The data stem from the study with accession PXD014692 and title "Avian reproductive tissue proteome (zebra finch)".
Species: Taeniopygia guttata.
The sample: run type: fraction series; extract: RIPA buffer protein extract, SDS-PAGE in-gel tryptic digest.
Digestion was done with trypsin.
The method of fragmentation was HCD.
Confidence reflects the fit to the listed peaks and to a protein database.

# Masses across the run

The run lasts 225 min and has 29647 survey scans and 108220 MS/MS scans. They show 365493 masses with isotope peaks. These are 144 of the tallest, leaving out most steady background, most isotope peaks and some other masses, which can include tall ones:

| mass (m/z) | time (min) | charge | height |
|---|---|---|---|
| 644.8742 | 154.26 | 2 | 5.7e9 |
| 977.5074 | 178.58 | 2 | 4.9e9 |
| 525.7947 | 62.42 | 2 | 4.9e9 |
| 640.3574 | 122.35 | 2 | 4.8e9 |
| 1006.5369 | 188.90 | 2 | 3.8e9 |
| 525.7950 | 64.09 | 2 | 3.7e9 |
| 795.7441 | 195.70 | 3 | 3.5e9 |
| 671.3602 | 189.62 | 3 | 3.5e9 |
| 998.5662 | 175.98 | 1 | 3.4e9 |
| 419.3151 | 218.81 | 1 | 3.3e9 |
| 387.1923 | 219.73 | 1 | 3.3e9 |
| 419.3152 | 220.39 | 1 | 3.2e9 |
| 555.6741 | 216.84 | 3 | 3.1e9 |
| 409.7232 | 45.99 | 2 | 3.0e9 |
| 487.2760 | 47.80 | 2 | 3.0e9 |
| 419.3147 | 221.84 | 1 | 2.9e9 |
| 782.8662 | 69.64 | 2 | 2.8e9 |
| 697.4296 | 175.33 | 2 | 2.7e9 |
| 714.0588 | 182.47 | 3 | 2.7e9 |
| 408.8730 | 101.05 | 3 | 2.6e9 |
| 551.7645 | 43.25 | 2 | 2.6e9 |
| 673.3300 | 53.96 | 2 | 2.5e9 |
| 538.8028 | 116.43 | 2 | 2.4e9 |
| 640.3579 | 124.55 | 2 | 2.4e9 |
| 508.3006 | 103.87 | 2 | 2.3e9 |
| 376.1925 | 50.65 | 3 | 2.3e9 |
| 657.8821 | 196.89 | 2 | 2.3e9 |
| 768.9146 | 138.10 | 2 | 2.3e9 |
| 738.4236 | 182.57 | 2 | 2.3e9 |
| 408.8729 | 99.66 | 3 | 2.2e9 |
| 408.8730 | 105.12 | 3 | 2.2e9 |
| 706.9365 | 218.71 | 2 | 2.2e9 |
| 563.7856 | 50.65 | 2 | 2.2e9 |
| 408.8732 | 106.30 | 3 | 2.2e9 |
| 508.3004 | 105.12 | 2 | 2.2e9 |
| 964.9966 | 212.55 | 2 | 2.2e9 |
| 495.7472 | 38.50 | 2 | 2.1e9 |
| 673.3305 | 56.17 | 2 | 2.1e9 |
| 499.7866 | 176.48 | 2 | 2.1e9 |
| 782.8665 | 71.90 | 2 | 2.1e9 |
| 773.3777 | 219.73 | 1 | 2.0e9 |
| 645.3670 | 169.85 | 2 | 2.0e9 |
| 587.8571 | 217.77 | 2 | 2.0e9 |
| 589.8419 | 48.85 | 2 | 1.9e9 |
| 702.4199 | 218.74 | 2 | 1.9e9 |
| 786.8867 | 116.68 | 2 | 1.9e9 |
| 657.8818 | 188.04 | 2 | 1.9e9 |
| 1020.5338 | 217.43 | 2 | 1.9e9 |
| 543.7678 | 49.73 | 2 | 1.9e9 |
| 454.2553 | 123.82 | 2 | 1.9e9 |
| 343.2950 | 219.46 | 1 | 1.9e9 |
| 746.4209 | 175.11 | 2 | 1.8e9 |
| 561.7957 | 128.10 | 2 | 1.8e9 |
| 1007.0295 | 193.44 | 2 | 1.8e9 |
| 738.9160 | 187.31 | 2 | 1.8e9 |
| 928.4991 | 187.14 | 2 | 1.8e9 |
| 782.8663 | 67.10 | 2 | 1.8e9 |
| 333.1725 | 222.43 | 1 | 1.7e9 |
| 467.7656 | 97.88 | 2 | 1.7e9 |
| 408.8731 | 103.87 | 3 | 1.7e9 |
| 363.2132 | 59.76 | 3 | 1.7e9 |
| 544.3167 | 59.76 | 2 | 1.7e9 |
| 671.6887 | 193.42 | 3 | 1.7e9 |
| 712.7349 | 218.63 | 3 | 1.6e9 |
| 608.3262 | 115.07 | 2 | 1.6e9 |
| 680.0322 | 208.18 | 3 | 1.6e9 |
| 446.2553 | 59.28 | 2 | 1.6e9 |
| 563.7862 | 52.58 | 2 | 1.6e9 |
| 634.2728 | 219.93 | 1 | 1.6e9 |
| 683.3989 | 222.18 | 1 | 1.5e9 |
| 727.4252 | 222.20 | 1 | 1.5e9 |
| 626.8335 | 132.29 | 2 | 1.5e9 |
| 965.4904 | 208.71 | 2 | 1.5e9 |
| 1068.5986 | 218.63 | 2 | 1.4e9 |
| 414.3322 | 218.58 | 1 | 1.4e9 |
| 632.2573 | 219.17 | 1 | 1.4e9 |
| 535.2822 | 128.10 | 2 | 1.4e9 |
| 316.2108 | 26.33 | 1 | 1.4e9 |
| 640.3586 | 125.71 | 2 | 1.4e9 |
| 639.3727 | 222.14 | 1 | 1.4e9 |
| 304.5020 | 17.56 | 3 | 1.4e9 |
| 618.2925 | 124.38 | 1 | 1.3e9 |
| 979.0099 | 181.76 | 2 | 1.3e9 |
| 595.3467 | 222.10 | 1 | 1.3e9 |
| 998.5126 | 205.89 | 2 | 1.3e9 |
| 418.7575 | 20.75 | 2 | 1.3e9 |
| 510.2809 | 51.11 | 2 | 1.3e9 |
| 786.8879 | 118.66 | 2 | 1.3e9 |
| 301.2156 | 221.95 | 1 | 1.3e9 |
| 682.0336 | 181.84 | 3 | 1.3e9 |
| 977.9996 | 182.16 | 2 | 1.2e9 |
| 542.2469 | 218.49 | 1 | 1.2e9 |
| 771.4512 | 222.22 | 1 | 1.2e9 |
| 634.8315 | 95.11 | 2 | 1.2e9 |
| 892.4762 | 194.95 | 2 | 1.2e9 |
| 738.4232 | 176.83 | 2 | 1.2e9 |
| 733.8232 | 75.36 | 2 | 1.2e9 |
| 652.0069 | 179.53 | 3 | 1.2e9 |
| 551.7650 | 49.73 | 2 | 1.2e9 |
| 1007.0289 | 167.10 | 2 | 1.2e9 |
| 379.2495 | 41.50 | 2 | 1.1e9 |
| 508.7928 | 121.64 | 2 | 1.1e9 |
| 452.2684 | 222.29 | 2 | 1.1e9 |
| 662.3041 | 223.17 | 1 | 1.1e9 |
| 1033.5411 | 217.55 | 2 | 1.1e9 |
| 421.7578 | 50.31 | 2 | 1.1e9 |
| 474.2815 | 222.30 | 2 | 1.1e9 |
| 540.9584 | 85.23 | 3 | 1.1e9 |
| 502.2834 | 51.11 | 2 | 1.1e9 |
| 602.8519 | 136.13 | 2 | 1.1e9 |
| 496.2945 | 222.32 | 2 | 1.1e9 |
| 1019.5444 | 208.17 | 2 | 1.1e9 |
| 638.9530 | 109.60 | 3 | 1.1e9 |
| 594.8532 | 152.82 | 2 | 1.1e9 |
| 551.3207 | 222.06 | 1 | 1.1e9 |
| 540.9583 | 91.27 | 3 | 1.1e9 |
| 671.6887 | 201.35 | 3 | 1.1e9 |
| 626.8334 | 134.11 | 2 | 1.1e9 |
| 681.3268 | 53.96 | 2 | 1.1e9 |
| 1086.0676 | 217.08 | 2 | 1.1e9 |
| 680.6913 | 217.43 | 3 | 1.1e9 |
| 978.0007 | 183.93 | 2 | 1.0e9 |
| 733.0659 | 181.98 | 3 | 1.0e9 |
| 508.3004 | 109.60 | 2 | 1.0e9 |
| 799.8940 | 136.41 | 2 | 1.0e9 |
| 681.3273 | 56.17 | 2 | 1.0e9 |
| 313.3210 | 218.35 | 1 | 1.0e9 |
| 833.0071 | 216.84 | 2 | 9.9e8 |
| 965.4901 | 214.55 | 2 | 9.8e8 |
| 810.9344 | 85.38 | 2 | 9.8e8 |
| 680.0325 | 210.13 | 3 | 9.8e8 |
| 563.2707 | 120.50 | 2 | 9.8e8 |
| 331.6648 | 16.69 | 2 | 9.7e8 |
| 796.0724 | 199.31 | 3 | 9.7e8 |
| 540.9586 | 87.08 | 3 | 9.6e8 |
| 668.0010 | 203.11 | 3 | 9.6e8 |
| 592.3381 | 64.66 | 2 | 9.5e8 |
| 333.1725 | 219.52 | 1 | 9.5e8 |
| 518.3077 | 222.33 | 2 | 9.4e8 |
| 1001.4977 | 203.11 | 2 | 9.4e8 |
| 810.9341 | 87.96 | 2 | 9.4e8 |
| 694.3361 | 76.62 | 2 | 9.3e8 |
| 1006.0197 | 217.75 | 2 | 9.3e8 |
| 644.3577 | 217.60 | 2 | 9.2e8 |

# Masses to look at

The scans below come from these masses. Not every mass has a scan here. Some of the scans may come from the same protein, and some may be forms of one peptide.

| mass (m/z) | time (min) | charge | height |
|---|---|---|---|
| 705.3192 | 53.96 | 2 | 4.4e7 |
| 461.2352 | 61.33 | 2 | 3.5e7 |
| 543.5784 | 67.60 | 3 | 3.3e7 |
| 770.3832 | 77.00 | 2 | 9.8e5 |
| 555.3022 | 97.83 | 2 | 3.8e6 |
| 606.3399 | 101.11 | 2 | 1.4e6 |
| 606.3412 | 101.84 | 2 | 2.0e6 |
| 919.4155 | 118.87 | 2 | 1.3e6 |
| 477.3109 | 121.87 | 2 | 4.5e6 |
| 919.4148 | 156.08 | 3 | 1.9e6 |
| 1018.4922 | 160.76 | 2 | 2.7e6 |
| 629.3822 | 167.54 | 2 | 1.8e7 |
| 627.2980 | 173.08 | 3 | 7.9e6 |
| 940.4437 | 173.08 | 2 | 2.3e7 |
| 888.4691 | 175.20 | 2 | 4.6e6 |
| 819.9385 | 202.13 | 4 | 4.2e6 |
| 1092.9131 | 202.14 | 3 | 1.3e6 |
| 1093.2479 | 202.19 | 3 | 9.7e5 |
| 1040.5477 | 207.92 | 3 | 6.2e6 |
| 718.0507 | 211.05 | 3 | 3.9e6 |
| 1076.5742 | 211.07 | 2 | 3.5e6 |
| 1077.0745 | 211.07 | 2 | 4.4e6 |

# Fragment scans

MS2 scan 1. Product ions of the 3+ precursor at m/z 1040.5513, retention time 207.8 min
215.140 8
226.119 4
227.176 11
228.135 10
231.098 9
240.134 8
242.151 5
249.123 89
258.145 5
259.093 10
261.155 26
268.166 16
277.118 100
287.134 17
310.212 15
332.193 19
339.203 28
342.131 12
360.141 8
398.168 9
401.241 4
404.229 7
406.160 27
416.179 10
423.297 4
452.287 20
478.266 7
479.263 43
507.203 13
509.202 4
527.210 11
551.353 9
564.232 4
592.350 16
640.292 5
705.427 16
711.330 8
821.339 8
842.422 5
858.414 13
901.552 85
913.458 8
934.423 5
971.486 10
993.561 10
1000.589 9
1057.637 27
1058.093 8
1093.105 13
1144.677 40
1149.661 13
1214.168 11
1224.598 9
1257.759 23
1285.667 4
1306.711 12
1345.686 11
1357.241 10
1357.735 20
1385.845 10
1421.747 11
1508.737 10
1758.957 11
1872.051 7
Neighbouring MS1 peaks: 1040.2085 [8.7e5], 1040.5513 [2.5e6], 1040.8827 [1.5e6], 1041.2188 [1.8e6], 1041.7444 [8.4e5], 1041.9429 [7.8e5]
Peptide matches:
1. FEETGQELAELLDEEKLSGVPVLIFANK isolated at M+1 | 99%
Peaks accounted for: 227.176 (LL internal), 231.098 (ET internal), 240.134 (y4 2+), 249.123 (a2), 258.145 (EK internal), 259.093 (EE internal), 261.155 (y2), 277.118 (b2), 287.134 (TGQ internal), 310.212 (PVL internal), 332.193 (y3), 342.131 (EET-H2O internal), 360.141 (EET internal), 406.160 (b3), 416.179 (ETGQ internal), 423.297 (PVLI internal), 479.263 (y4), 507.203 (b4), 564.232 (b5), 592.350 (y5), 705.427 (y6), 821.339 (b7), 901.552 (y8), 934.423 (b8), 1057.637 (y10), 1093.105 (y20 2+), 1144.677 (y11), 1149.661 (y21 2+), 1214.168 (y22 2+), 1257.759 (y12), 1306.711 (y24 2+), 1357.241 (y25 2+), 1357.735 (y25 2+ isotope), 1385.845 (y13), 1421.747 (y26 2+), 1758.957 (y16), 1872.051 (y17)

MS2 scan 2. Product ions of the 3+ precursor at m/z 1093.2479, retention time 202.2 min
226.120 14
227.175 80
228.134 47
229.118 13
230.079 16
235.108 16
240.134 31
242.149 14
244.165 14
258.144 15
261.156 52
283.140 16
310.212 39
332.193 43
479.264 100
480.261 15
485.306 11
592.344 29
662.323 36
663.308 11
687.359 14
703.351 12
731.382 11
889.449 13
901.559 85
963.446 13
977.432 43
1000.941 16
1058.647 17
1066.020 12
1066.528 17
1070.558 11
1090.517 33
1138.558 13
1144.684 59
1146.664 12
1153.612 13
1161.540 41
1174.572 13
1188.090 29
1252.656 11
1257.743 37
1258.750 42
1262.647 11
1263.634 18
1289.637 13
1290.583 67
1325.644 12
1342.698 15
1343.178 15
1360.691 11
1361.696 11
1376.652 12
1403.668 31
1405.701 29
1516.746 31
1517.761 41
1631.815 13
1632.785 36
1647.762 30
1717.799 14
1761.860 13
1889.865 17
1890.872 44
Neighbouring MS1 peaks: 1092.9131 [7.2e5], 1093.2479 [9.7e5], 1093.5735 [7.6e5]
Peptide matches:
1. RFEETGQELAELLDEEKLSGVPVLIFANK isolated at M+3 | 99%
Peaks accounted for: 227.175 (LL internal), 229.118 (LD internal), 240.134 (y4 2+), 258.144 (EK internal), 261.156 (y2), 310.212 (PVL internal), 332.193 (y3), 479.264 (y4), 592.344 (y5), 663.308 (b5), 901.559 (y8), 977.432 (b8), 1066.020 (b18 2+), 1066.528 (b18 2+ isotope), 1090.517 (b9), 1144.684 (y11), 1161.540 (b10), 1257.743 (y12), 1258.750 (y12 isotope), 1290.583 (b11), 1403.668 (b12), 1516.746 (b13), 1517.761 (b13 isotope), 1631.815 (b14), 1889.865 (b16), 1890.872 (b16 isotope)

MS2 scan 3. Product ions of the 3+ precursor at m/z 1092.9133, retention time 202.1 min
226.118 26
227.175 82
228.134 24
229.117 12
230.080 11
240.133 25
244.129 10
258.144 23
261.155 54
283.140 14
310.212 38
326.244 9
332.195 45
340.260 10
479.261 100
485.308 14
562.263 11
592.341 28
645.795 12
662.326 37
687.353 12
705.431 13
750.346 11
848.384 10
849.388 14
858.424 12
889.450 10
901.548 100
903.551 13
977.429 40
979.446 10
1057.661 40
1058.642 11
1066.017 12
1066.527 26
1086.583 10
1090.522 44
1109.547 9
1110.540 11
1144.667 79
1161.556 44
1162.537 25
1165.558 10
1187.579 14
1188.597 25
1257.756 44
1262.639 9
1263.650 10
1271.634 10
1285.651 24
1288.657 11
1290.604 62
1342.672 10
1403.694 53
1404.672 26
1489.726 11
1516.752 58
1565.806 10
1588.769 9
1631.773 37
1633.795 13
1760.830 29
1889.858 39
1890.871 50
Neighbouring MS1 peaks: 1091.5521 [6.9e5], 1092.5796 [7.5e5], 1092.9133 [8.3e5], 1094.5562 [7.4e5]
Peptide matches:
1. RFEETGQELAELLDEEKLSGVPVLIFANK isolated at M+2 | 99%
Peaks accounted for: 227.175 (LL internal), 229.117 (LD internal), 240.133 (y4 2+), 244.129 (y2-NH3), 258.144 (EK internal), 261.155 (y2), 310.212 (PVL internal), 326.244 (VLI internal), 332.195 (y3), 479.261 (y4), 562.263 (b4), 592.341 (y5), 645.795 (b11 2+), 705.431 (y6), 848.384 (b7), 849.388 (b7 isotope), 901.548 (y8), 977.429 (b8), 1057.661 (y10), 1066.017 (b18 2+), 1066.527 (b18 2+ isotope), 1086.583 (p-NH3 3+), 1090.522 (b9), 1109.547 (b19 2+), 1144.667 (y11), 1161.556 (b10), 1187.579 (b21 2+), 1257.756 (y12), 1285.651 (b23 2+), 1290.604 (b11), 1403.694 (b12), 1516.752 (b13), 1631.773 (b14), 1760.830 (b15), 1889.858 (b16), 1890.871 (b16 isotope)

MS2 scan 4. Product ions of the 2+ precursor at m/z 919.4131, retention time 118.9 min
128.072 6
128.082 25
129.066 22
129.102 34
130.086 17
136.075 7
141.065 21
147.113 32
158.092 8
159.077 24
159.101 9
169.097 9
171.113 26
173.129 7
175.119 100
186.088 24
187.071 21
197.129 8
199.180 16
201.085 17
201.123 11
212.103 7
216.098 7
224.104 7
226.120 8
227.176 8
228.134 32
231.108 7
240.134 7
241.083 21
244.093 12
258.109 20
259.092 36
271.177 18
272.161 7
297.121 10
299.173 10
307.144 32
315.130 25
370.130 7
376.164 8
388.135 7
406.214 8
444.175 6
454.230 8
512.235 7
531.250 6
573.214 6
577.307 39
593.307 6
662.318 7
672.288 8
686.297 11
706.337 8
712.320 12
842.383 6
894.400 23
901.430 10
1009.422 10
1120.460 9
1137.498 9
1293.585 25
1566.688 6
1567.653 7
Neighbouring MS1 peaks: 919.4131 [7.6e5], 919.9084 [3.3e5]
Peptide matches:
1. SALSGEGVQDGMNWVC[+57.0215]K | 99%
Peaks accounted for: 129.102 (y1-H2O), 130.086 (y1-NH3), 141.065 (b2-H2O), 147.113 (y1), 159.077 (b2), 244.093 (GEG internal), 272.161 (b3), 307.144 (y2), 406.214 (y3), 706.337 (y5), 894.400 (y7), 1009.422 (y8), 1120.460 (y9-NH3), 1137.498 (y9), 1293.585 (y11), 1566.688 (y14)

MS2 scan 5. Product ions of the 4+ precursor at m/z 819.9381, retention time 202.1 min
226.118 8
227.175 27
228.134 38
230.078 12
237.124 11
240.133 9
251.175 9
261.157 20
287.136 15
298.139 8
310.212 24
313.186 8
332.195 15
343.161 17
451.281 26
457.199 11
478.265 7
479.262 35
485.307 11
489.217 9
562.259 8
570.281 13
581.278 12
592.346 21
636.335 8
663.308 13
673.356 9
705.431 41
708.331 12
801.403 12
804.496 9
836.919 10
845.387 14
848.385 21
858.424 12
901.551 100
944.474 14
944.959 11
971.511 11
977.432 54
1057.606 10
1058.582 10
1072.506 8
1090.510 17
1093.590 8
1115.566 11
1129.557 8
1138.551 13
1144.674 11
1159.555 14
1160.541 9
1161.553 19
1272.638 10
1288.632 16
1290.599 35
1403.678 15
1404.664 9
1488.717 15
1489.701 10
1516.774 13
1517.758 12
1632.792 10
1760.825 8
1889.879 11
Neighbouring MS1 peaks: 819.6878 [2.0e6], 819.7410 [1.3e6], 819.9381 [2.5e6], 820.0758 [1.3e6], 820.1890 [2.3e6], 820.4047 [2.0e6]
Peptide matches:
1. RFEETGQELAELLDEEKLSGVPVLIFANK isolated at M+2 | 99%
Peaks accounted for: 227.175 (LL internal), 240.133 (y4 2+), 261.157 (y2), 287.136 (TGQ internal), 310.212 (PVL internal), 332.195 (y3), 451.281 (y8 2+), 479.262 (y4), 489.217 (b8 2+), 562.259 (b4), 581.278 (b10 2+), 592.346 (y5), 663.308 (b5), 705.431 (y6), 804.496 (y7), 848.385 (b7), 901.551 (y8), 977.432 (b8), 1057.606 (y19 2+), 1072.506 (b9-H2O), 1090.510 (b9), 1129.557 (b20-NH3 2+), 1144.674 (y11), 1161.553 (b10), 1290.599 (b11), 1403.678 (b12), 1516.774 (b13), 1760.825 (b15), 1889.879 (b16)

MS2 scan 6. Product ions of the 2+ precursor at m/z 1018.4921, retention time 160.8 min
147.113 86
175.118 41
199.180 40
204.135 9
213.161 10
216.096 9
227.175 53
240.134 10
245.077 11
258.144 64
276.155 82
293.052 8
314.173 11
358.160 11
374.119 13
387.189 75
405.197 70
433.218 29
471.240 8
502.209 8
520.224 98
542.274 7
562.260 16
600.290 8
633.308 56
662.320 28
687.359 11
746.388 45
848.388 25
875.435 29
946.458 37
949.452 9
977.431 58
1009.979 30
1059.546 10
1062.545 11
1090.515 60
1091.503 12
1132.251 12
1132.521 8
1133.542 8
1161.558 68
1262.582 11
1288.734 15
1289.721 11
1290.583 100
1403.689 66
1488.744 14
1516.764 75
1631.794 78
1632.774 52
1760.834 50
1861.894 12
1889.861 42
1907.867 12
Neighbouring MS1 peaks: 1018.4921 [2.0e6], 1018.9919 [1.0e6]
Peptide matches:
1. RFEETGQELAELLDEEK | 99%
Peaks accounted for: 147.113 (y1), 199.180 (LL-CO internal), 227.175 (LL internal), 245.077 (DE internal), 258.144 (y2-H2O), 276.155 (y2), 314.173 (ELA internal), 358.160 (LDE internal), 374.119 (DEE internal), 387.189 (y3-H2O), 405.197 (y3), 433.218 (b3), 502.209 (y4-H2O), 520.224 (y4), 562.260 (b4), 633.308 (y5), 746.388 (y6), 848.388 (b7), 875.435 (y7), 977.431 (b8), 1009.979 (p-NH3 2+), 1059.546 (y9), 1090.515 (b9), 1161.558 (b10), 1290.583 (b11), 1403.689 (b12), 1516.764 (b13), 1631.794 (b14), 1760.834 (b15), 1889.861 (b16)

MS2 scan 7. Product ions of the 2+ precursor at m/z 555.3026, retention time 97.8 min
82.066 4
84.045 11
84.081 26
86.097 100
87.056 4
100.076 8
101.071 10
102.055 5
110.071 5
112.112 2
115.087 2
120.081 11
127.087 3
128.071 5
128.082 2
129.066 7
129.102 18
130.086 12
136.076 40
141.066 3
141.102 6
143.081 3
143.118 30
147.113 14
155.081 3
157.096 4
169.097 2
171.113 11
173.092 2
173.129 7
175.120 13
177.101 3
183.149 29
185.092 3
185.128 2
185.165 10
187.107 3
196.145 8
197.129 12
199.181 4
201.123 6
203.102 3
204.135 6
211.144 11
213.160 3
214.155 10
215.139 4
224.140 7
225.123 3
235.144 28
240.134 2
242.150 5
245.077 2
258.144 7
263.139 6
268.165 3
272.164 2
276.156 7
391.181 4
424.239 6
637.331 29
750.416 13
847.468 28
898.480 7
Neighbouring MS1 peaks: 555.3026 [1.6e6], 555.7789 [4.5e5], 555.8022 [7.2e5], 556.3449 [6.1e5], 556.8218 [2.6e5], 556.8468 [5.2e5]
Peptide matches:
1. VYPLGYIER | 99%
Peaks accounted for: 84.045 (imm. E-H2O), 86.097 (imm. L/I), 102.055 (imm. E), 136.076 (imm. Y), 143.118 (LG-CO internal), 171.113 (LG internal), 175.120 (y1), 183.149 (PL-CO internal), 211.144 (PL internal), 235.144 (a2), 263.139 (b2), 268.165 (PLG internal), 424.239 (y7 2+), 637.331 (y5), 750.416 (y6), 847.468 (y7)

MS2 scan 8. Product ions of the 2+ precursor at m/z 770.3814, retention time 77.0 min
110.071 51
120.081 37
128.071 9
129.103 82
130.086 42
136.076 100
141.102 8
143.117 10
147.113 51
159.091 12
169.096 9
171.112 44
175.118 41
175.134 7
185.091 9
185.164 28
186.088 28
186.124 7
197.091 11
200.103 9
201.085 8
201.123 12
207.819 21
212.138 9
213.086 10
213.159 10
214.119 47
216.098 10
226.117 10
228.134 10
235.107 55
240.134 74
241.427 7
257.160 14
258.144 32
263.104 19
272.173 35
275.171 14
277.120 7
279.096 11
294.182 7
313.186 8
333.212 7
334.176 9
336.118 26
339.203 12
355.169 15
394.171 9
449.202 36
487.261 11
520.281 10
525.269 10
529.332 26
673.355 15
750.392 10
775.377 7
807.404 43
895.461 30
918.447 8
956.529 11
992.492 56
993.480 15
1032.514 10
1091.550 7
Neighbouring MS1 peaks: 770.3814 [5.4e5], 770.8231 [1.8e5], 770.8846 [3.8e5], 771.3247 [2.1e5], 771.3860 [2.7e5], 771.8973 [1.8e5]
Peptide matches:
1. LGYDVGQGPQGLHQA | 99%
Peaks accounted for: 110.071 (imm. H), 136.076 (imm. Y), 143.117 (a2), 171.112 (b2), 200.103 (y2-H2O), 201.085 (y2-NH3), 334.176 (b3), 336.118 (GYD internal), 355.169 (y3), 449.202 (b4), 525.269 (y5), 750.392 (y7), 807.404 (y8), 918.447 (y9-NH3), 992.492 (y10), 1091.550 (y11)

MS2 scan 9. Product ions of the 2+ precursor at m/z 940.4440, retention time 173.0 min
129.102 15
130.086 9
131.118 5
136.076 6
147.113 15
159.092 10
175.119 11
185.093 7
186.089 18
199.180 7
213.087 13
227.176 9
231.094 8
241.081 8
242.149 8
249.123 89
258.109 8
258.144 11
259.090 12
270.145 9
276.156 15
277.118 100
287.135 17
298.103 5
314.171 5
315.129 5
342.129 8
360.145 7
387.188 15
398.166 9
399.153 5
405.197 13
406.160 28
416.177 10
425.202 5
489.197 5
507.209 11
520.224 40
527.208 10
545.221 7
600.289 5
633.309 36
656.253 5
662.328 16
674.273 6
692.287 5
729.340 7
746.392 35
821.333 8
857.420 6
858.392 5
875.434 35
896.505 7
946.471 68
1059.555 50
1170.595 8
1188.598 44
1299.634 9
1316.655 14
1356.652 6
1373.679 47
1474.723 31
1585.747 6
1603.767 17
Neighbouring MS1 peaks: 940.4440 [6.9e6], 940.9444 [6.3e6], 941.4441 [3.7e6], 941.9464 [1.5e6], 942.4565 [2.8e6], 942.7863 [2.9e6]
Relative to scan 6, the neutral mass is about 156.10 Da lighter. The peaks in common include that scan's y1, y2, y3, y4, y5, y6, y7 and y9. Shifted by that mass: scan 6's b3 to 277.118 (b2 here), b4 to 406.160 (b3 here), b7 to 692.287 (b6 here), b8 to 821.333 (b7 here).
Peptide matches:
1. FEETGQELAELLDEEK | 99%
Peaks accounted for: 129.102 (y1-H2O), 130.086 (y1-NH3), 147.113 (y1), 199.180 (LL-CO internal), 227.176 (LL internal), 241.081 (EE-H2O internal), 249.123 (a2), 258.109 (QE internal), 258.144 (y2-H2O), 259.090 (EE internal), 276.156 (y2), 277.118 (b2), 287.135 (TGQ internal), 314.171 (ELA internal), 315.129 (GQE internal), 387.188 (y3-H2O), 405.197 (y3), 406.160 (b3), 416.177 (ETGQ internal), 489.197 (b4-H2O), 507.209 (b4), 520.224 (y4), 633.309 (y5), 674.273 (b6-H2O), 692.287 (b6), 746.392 (y6), 821.333 (b7), 857.420 (y7-H2O), 875.434 (y7), 946.471 (y8), 1059.555 (y9), 1170.595 (y10-H2O), 1188.598 (y10), 1299.634 (y11-NH3), 1316.655 (y11), 1356.652 (y12-NH3), 1373.679 (y12), 1474.723 (y13), 1585.747 (y14-H2O), 1603.767 (y14)

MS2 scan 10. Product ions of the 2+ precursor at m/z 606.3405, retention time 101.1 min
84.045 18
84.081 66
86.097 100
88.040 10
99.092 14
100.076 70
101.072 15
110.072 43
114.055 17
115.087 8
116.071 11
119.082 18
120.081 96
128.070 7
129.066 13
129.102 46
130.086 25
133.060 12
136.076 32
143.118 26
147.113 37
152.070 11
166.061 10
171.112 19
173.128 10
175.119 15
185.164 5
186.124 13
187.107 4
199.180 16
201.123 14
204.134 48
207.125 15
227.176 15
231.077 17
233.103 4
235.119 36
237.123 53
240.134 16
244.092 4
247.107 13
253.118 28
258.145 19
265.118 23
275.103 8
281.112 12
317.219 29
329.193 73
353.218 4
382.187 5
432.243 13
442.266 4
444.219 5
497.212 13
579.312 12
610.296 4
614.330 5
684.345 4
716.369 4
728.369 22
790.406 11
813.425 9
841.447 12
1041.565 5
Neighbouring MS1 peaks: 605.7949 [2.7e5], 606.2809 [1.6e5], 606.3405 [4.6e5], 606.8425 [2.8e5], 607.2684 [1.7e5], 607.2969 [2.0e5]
Peptide matches:
1. AVSLLNAVDPGR | 99%
Peaks accounted for: 86.097 (imm. L/I), 88.040 (imm. D), 143.118 (a2), 171.112 (b2), 175.119 (y1), 240.134 (b3-H2O), 258.145 (b3), 329.193 (y3), 353.218 (b4-H2O), 444.219 (y4), 614.330 (y6), 728.369 (y7), 841.447 (y8), 1041.565 (y10)

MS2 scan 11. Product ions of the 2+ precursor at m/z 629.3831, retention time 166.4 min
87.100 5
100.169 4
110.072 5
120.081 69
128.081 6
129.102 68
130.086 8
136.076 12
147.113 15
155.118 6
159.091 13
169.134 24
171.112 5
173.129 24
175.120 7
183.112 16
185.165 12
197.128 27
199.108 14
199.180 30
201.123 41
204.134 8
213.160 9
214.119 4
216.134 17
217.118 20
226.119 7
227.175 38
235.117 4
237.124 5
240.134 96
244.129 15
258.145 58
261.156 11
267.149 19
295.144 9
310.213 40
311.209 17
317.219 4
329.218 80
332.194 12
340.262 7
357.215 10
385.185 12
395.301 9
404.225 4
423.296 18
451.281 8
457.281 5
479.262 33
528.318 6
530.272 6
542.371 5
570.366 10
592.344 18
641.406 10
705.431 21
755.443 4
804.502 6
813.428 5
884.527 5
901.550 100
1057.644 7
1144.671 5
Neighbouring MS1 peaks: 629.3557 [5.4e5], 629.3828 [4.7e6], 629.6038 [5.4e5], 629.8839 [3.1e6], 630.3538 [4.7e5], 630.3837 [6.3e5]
Peptide matches:
1. LSGVPVLIFANK | 99%
Peaks accounted for: 120.081 (imm. F), 129.102 (y1-H2O), 130.086 (y1-NH3), 147.113 (y1), 169.134 (VP-CO internal), 173.129 (a2), 183.112 (b2-H2O), 185.165 (VL-CO internal), 197.128 (VP internal), 199.180 (LI-CO internal), 201.123 (b2), 213.160 (VL internal), 227.175 (LI internal), 240.134 (b3-H2O), 244.129 (y2-NH3), 258.145 (b3), 261.156 (y2), 310.213 (PVL internal), 329.218 (a4), 332.194 (y3), 357.215 (b4), 423.296 (PVLI internal), 451.281 (y8 2+), 479.262 (y4), 570.366 (PVLIF internal), 592.344 (y5), 641.406 (PVLIFA internal), 705.431 (y6), 804.502 (y7), 884.527 (y8-NH3), 901.550 (y8), 1057.644 (y10), 1144.671 (y11)

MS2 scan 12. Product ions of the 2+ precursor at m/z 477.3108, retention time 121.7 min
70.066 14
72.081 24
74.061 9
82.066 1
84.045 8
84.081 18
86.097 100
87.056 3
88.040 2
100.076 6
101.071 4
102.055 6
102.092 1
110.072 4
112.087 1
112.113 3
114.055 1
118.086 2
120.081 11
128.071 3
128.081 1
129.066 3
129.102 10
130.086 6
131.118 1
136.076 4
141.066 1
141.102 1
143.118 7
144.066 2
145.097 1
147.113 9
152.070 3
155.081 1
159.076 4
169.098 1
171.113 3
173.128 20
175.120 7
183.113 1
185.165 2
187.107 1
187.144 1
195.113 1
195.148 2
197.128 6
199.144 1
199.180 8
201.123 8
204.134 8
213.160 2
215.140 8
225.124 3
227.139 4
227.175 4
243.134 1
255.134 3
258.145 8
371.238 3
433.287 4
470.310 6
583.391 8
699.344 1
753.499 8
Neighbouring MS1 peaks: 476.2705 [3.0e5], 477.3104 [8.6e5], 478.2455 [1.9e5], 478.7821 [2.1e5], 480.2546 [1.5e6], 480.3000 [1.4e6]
Peptide matches:
1. SLGLLVVPR | 98%
Peaks accounted for: 70.066 (imm. P), 72.081 (imm. V), 86.097 (imm. L/I), 112.087 (imm. R-NH3), 143.118 (LG-CO internal), 171.113 (LG internal), 173.128 (a2), 175.120 (y1), 183.113 (b2-H2O), 185.165 (LV-CO internal), 197.128 (VP internal), 199.144 (VV internal), 199.180 (LL-CO internal), 201.123 (b2), 213.160 (LV internal), 227.175 (LL internal), 258.145 (b3), 371.238 (y3), 470.310 (y4), 583.391 (b6), 753.499 (y7)

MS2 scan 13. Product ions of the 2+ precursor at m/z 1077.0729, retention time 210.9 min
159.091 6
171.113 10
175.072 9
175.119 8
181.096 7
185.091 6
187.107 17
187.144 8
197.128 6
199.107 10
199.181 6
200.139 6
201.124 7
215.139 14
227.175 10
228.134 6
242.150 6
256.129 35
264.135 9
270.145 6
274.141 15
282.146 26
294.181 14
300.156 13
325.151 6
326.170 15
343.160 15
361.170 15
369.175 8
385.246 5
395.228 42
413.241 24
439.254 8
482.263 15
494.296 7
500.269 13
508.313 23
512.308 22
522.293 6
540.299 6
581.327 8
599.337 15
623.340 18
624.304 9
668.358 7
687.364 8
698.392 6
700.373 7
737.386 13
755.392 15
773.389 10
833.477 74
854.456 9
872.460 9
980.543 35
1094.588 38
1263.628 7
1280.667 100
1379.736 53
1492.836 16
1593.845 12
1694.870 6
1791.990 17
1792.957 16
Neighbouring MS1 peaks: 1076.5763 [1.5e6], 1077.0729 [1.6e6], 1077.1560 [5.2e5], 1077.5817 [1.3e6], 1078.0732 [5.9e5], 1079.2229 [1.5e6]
Peptide matches:
1. SSVSPTTLVWNFPIDITFK isolated at M+1 | 99%
Peaks accounted for: 159.091 (imm. W), 171.113 (PT-CO internal), 175.072 (b2), 181.096 (PT-H2O internal), 185.091 (SP internal), 187.107 (SV internal), 187.144 (TL-CO internal), 197.128 (TL-H2O internal), 199.107 (PT internal), 215.139 (TL internal), 256.129 (b3-H2O), 274.141 (b3), 282.146 (PTT-H2O internal), 294.181 (y2), 300.156 (PTT internal), 326.170 (PID internal), 343.160 (b4-H2O), 361.170 (b4), 395.228 (y3), 413.241 (PTTL internal), 439.254 (PIDI internal), 508.313 (y4), 512.308 (PTTLV internal), 540.299 (PIDIT internal), 623.340 (y5), 698.392 (PTTLVW internal), 755.392 (b8-H2O), 833.477 (y7), 854.456 (b9-H2O), 980.543 (y8), 1094.588 (y9), 1263.628 (y10-NH3), 1280.667 (y10), 1379.736 (y11), 1492.836 (y12)

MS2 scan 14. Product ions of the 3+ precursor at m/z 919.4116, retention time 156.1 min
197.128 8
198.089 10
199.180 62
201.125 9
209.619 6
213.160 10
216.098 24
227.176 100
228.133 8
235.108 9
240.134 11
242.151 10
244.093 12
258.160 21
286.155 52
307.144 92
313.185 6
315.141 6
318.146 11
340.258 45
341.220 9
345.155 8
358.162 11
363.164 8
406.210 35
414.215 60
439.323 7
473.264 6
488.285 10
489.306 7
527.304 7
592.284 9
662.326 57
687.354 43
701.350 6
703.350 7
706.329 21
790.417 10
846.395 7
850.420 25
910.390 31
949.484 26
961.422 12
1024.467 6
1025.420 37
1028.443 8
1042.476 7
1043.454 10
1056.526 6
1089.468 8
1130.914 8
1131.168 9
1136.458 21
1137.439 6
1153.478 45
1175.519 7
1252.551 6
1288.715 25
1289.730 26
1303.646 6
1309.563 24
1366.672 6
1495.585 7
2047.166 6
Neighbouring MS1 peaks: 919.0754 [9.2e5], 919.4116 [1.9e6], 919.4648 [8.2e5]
Peptide matches:
1. VWQIQSC[+57.0215]SALSGEGVQDGM[+15.9949]NWVC[+57.0215]K isolated at M+1 | 95%
Peaks accounted for: 244.093 (GEG internal), 258.160 (a2), 286.155 (b2), 307.144 (y2), 345.155 (y5-NH3 2+), 406.210 (y3), 414.215 (b3), 527.304 (b4), 592.284 (y4), 706.329 (y5), 846.395 (y7-CH4SO), 910.390 (y7), 961.422 (y8-CH4SO), 1025.420 (y8), 1042.476 (b9-H2O), 1043.454 (b9-NH3), 1136.458 (y9-NH3), 1153.478 (y9), 1252.551 (y10), 1309.563 (y11)

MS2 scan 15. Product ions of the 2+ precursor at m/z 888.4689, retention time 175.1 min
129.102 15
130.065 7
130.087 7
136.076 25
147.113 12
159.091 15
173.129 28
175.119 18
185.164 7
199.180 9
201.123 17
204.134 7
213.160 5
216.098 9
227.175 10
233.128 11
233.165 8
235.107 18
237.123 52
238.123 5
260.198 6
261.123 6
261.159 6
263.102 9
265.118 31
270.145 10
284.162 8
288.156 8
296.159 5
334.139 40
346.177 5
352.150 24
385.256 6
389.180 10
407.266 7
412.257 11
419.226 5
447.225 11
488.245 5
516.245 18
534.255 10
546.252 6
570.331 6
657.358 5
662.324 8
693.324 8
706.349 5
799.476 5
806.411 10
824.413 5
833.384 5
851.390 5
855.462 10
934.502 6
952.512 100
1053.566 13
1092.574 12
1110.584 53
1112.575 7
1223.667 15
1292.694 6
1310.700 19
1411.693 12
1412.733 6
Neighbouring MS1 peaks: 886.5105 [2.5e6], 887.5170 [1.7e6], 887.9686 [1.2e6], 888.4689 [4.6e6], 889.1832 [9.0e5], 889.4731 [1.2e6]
Peptide matches:
1. TYSLSIGTPPTSYFLK isolated at M+1 | 99%
Peaks accounted for: 129.102 (y1-H2O), 130.087 (y1-NH3), 136.076 (imm. Y), 147.113 (y1), 173.129 (SL-CO internal), 201.123 (SL internal), 233.165 (FL-CO internal), 237.123 (a2), 260.198 (y2), 261.159 (FL internal), 265.118 (b2), 270.145 (SLS-H2O internal), 288.156 (SLS internal), 296.159 (TPP internal), 334.139 (b3-H2O), 352.150 (b3), 407.266 (y3), 447.225 (b4-H2O), 534.255 (b5-H2O), 546.252 (PPTSY internal), 570.331 (y4), 657.358 (y5), 693.324 (PPTSYF internal), 855.462 (y7), 934.502 (y8-H2O), 952.512 (y8), 1053.566 (y9), 1092.574 (y10-H2O), 1110.584 (y10), 1223.667 (y11), 1292.694 (y12-H2O), 1310.700 (y12)

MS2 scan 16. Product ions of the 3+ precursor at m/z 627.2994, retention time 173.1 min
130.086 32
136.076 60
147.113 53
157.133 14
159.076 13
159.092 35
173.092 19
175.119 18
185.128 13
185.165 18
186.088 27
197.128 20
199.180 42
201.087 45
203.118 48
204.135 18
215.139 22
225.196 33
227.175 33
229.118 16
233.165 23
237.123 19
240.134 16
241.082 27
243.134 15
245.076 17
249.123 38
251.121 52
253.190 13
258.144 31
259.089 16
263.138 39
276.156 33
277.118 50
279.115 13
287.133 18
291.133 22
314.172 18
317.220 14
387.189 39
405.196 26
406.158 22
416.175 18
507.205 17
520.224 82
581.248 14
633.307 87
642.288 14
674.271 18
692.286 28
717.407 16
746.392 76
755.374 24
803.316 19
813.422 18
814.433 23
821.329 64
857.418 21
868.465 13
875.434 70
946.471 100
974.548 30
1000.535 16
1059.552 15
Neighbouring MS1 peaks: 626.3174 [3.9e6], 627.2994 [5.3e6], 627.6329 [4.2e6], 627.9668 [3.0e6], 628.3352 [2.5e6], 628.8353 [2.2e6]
Same neutral mass as scan 9, at another charge and at about the same time. Recurring here: that scan's y2, y3, y4, y5, y6, y7, y8 and y9.
Peptide matches:
1. FEETGQELAELLDEEK | 99%
Peaks accounted for: 130.086 (y1-NH3), 147.113 (y1), 157.133 (LA-CO internal), 159.076 (TG internal), 173.092 (AE-CO internal), 185.128 (LA internal), 186.088 (GQ internal), 199.180 (LL-CO internal), 201.087 (AE internal), 215.139 (EL-CO internal), 227.175 (LL internal), 229.118 (LD internal), 241.082 (EE-H2O internal), 243.134 (EL internal), 245.076 (DE internal), 249.123 (a2), 258.144 (y2-H2O), 259.089 (EE internal), 276.156 (y2), 277.118 (b2), 287.133 (TGQ internal), 314.172 (ELA internal), 387.189 (y3-H2O), 405.196 (y3), 406.158 (b3), 416.175 (ETGQ internal), 507.205 (b4), 520.224 (y4), 633.307 (y5), 674.271 (b6-H2O), 692.286 (b6), 746.392 (y6), 803.316 (b7-H2O), 821.329 (b7), 857.418 (y7-H2O), 875.434 (y7), 946.471 (y8), 1059.552 (y9)

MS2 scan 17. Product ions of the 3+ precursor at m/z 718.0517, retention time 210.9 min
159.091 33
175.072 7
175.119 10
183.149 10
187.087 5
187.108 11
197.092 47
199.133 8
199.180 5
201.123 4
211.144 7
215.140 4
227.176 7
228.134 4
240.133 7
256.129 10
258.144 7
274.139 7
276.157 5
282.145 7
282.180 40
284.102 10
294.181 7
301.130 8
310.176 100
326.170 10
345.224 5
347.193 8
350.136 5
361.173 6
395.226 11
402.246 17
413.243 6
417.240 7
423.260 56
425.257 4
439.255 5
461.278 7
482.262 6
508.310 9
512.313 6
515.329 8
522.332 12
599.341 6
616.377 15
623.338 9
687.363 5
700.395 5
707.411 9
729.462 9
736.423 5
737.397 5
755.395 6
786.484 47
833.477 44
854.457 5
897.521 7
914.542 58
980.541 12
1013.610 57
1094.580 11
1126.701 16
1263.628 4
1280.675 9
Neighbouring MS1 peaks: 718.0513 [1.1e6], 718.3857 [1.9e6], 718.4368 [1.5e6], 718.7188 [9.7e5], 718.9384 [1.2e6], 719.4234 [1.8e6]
Peptide matches:
1. SSVSPTTLVWNFPIDITFK | 99%
Peaks accounted for: 159.091 (imm. W), 175.072 (b2), 256.129 (b3-H2O), 274.139 (b3), 294.181 (y2), 326.170 (PID internal), 361.173 (b4), 395.226 (y3), 417.240 (y7 2+), 439.255 (PIDI internal), 482.262 (y8-NH3 2+), 508.310 (y4), 623.338 (y5), 736.423 (y6), 755.395 (b8-H2O), 833.477 (y7), 854.457 (b9-H2O), 980.541 (y8), 1094.580 (y9), 1263.628 (y10-NH3), 1280.675 (y10)

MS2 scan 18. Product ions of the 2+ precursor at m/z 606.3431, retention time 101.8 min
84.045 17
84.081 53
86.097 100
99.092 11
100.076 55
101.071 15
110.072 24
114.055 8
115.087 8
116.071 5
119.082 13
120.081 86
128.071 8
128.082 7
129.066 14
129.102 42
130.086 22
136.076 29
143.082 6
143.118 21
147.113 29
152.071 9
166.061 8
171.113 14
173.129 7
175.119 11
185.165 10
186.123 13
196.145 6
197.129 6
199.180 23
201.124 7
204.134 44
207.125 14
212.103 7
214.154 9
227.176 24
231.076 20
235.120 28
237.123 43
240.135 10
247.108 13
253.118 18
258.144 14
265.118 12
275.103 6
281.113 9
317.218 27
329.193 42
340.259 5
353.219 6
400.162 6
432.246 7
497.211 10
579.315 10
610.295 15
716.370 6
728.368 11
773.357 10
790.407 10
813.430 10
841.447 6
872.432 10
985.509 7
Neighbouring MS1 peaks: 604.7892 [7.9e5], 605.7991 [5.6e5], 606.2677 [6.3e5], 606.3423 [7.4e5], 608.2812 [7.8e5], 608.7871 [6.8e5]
The same precursor as scan 10. Recurring here: scan 10's b2, b3, y1, y3, y7 and y8.
Peptide matches:
1. AVSLLNAVDPGR | 99%
Peaks accounted for: 86.097 (imm. L/I), 143.118 (a2), 171.113 (b2), 175.119 (y1), 240.135 (b3-H2O), 258.144 (b3), 329.193 (y3), 353.219 (b4-H2O), 728.368 (y7), 841.447 (y8)

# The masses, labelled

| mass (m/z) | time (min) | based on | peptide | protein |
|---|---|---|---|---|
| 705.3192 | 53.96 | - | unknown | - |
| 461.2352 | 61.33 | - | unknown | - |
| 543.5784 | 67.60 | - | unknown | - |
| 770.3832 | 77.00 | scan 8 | LGYDVGQGPQGLHQA | B9D1 |
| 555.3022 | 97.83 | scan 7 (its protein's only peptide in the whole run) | VYPLGYIER | Beta-microseminoprotein-like (A0A674HMU8) (rests on one peptide) |
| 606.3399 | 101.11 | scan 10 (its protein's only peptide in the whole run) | AVSLLNAVDPGR | COMMD10 (rests on one peptide) |
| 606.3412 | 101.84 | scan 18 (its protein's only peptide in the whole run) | AVSLLNAVDPGR | COMMD10 (rests on one peptide) |
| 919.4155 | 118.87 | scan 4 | SALSGEGVQDGMNWVC[+57.0215]K | ARL3 |
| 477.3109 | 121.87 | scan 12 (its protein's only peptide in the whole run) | SLGLLVVPR | Large ribosomal subunit protein uL11m (A0A674GUI7) (rests on one peptide) |
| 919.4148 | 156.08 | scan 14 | VWQIQSC[+57.0215]SALSGEGVQDGM[+15.9949]NWVC[+57.0215]K isolated at M+1 | ARL3 |
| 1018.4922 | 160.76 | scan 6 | RFEETGQELAELLDEEK | ARL3 |
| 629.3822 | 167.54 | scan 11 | LSGVPVLIFANK | ARL3 |
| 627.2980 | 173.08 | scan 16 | FEETGQELAELLDEEK | ARL3 |
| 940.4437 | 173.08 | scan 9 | FEETGQELAELLDEEK | ARL3 |
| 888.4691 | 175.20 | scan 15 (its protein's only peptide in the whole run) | TYSLSIGTPPTSYFLK isolated at M+1 | Large ribosomal subunit protein uL11m (A0A674GUI7) (rests on one peptide) |
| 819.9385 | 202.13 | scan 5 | RFEETGQELAELLDEEKLSGVPVLIFANK isolated at M+2 | ARL3 |
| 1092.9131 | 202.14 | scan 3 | RFEETGQELAELLDEEKLSGVPVLIFANK isolated at M+2 | ARL3 |
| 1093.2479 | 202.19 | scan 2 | RFEETGQELAELLDEEKLSGVPVLIFANK isolated at M+3 | ARL3 |
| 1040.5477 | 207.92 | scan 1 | FEETGQELAELLDEEKLSGVPVLIFANK isolated at M+1 | ARL3 |
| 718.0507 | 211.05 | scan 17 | SSVSPTTLVWNFPIDITFK | B9D1 |
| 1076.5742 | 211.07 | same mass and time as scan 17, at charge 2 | SSVSPTTLVWNFPIDITFK | B9D1 |
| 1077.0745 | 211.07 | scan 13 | SSVSPTTLVWNFPIDITFK isolated at M+1 | B9D1 |

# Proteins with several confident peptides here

- Scans 1, 2, 3, 4, 5, 6, 9, 11, 14 and 16: 7 peptides of ADP-ribosylation factor-like protein 3 (ARL3, B5FYQ0). These scans cover residues 99-127 and 152-175 of its 182 residues.
- Scans 8, 13 and 17: 2 peptides of B9 domain-containing protein 1 (B9D1, A0A674HB22). These scans cover residues 64-82 and 188-202 of its 202 residues.
- Scans 12 and 15: 2 peptides of Large ribosomal subunit protein uL11m (A0A674GUI7). These scans cover residues 213-228 and 286-294 of its 339 residues.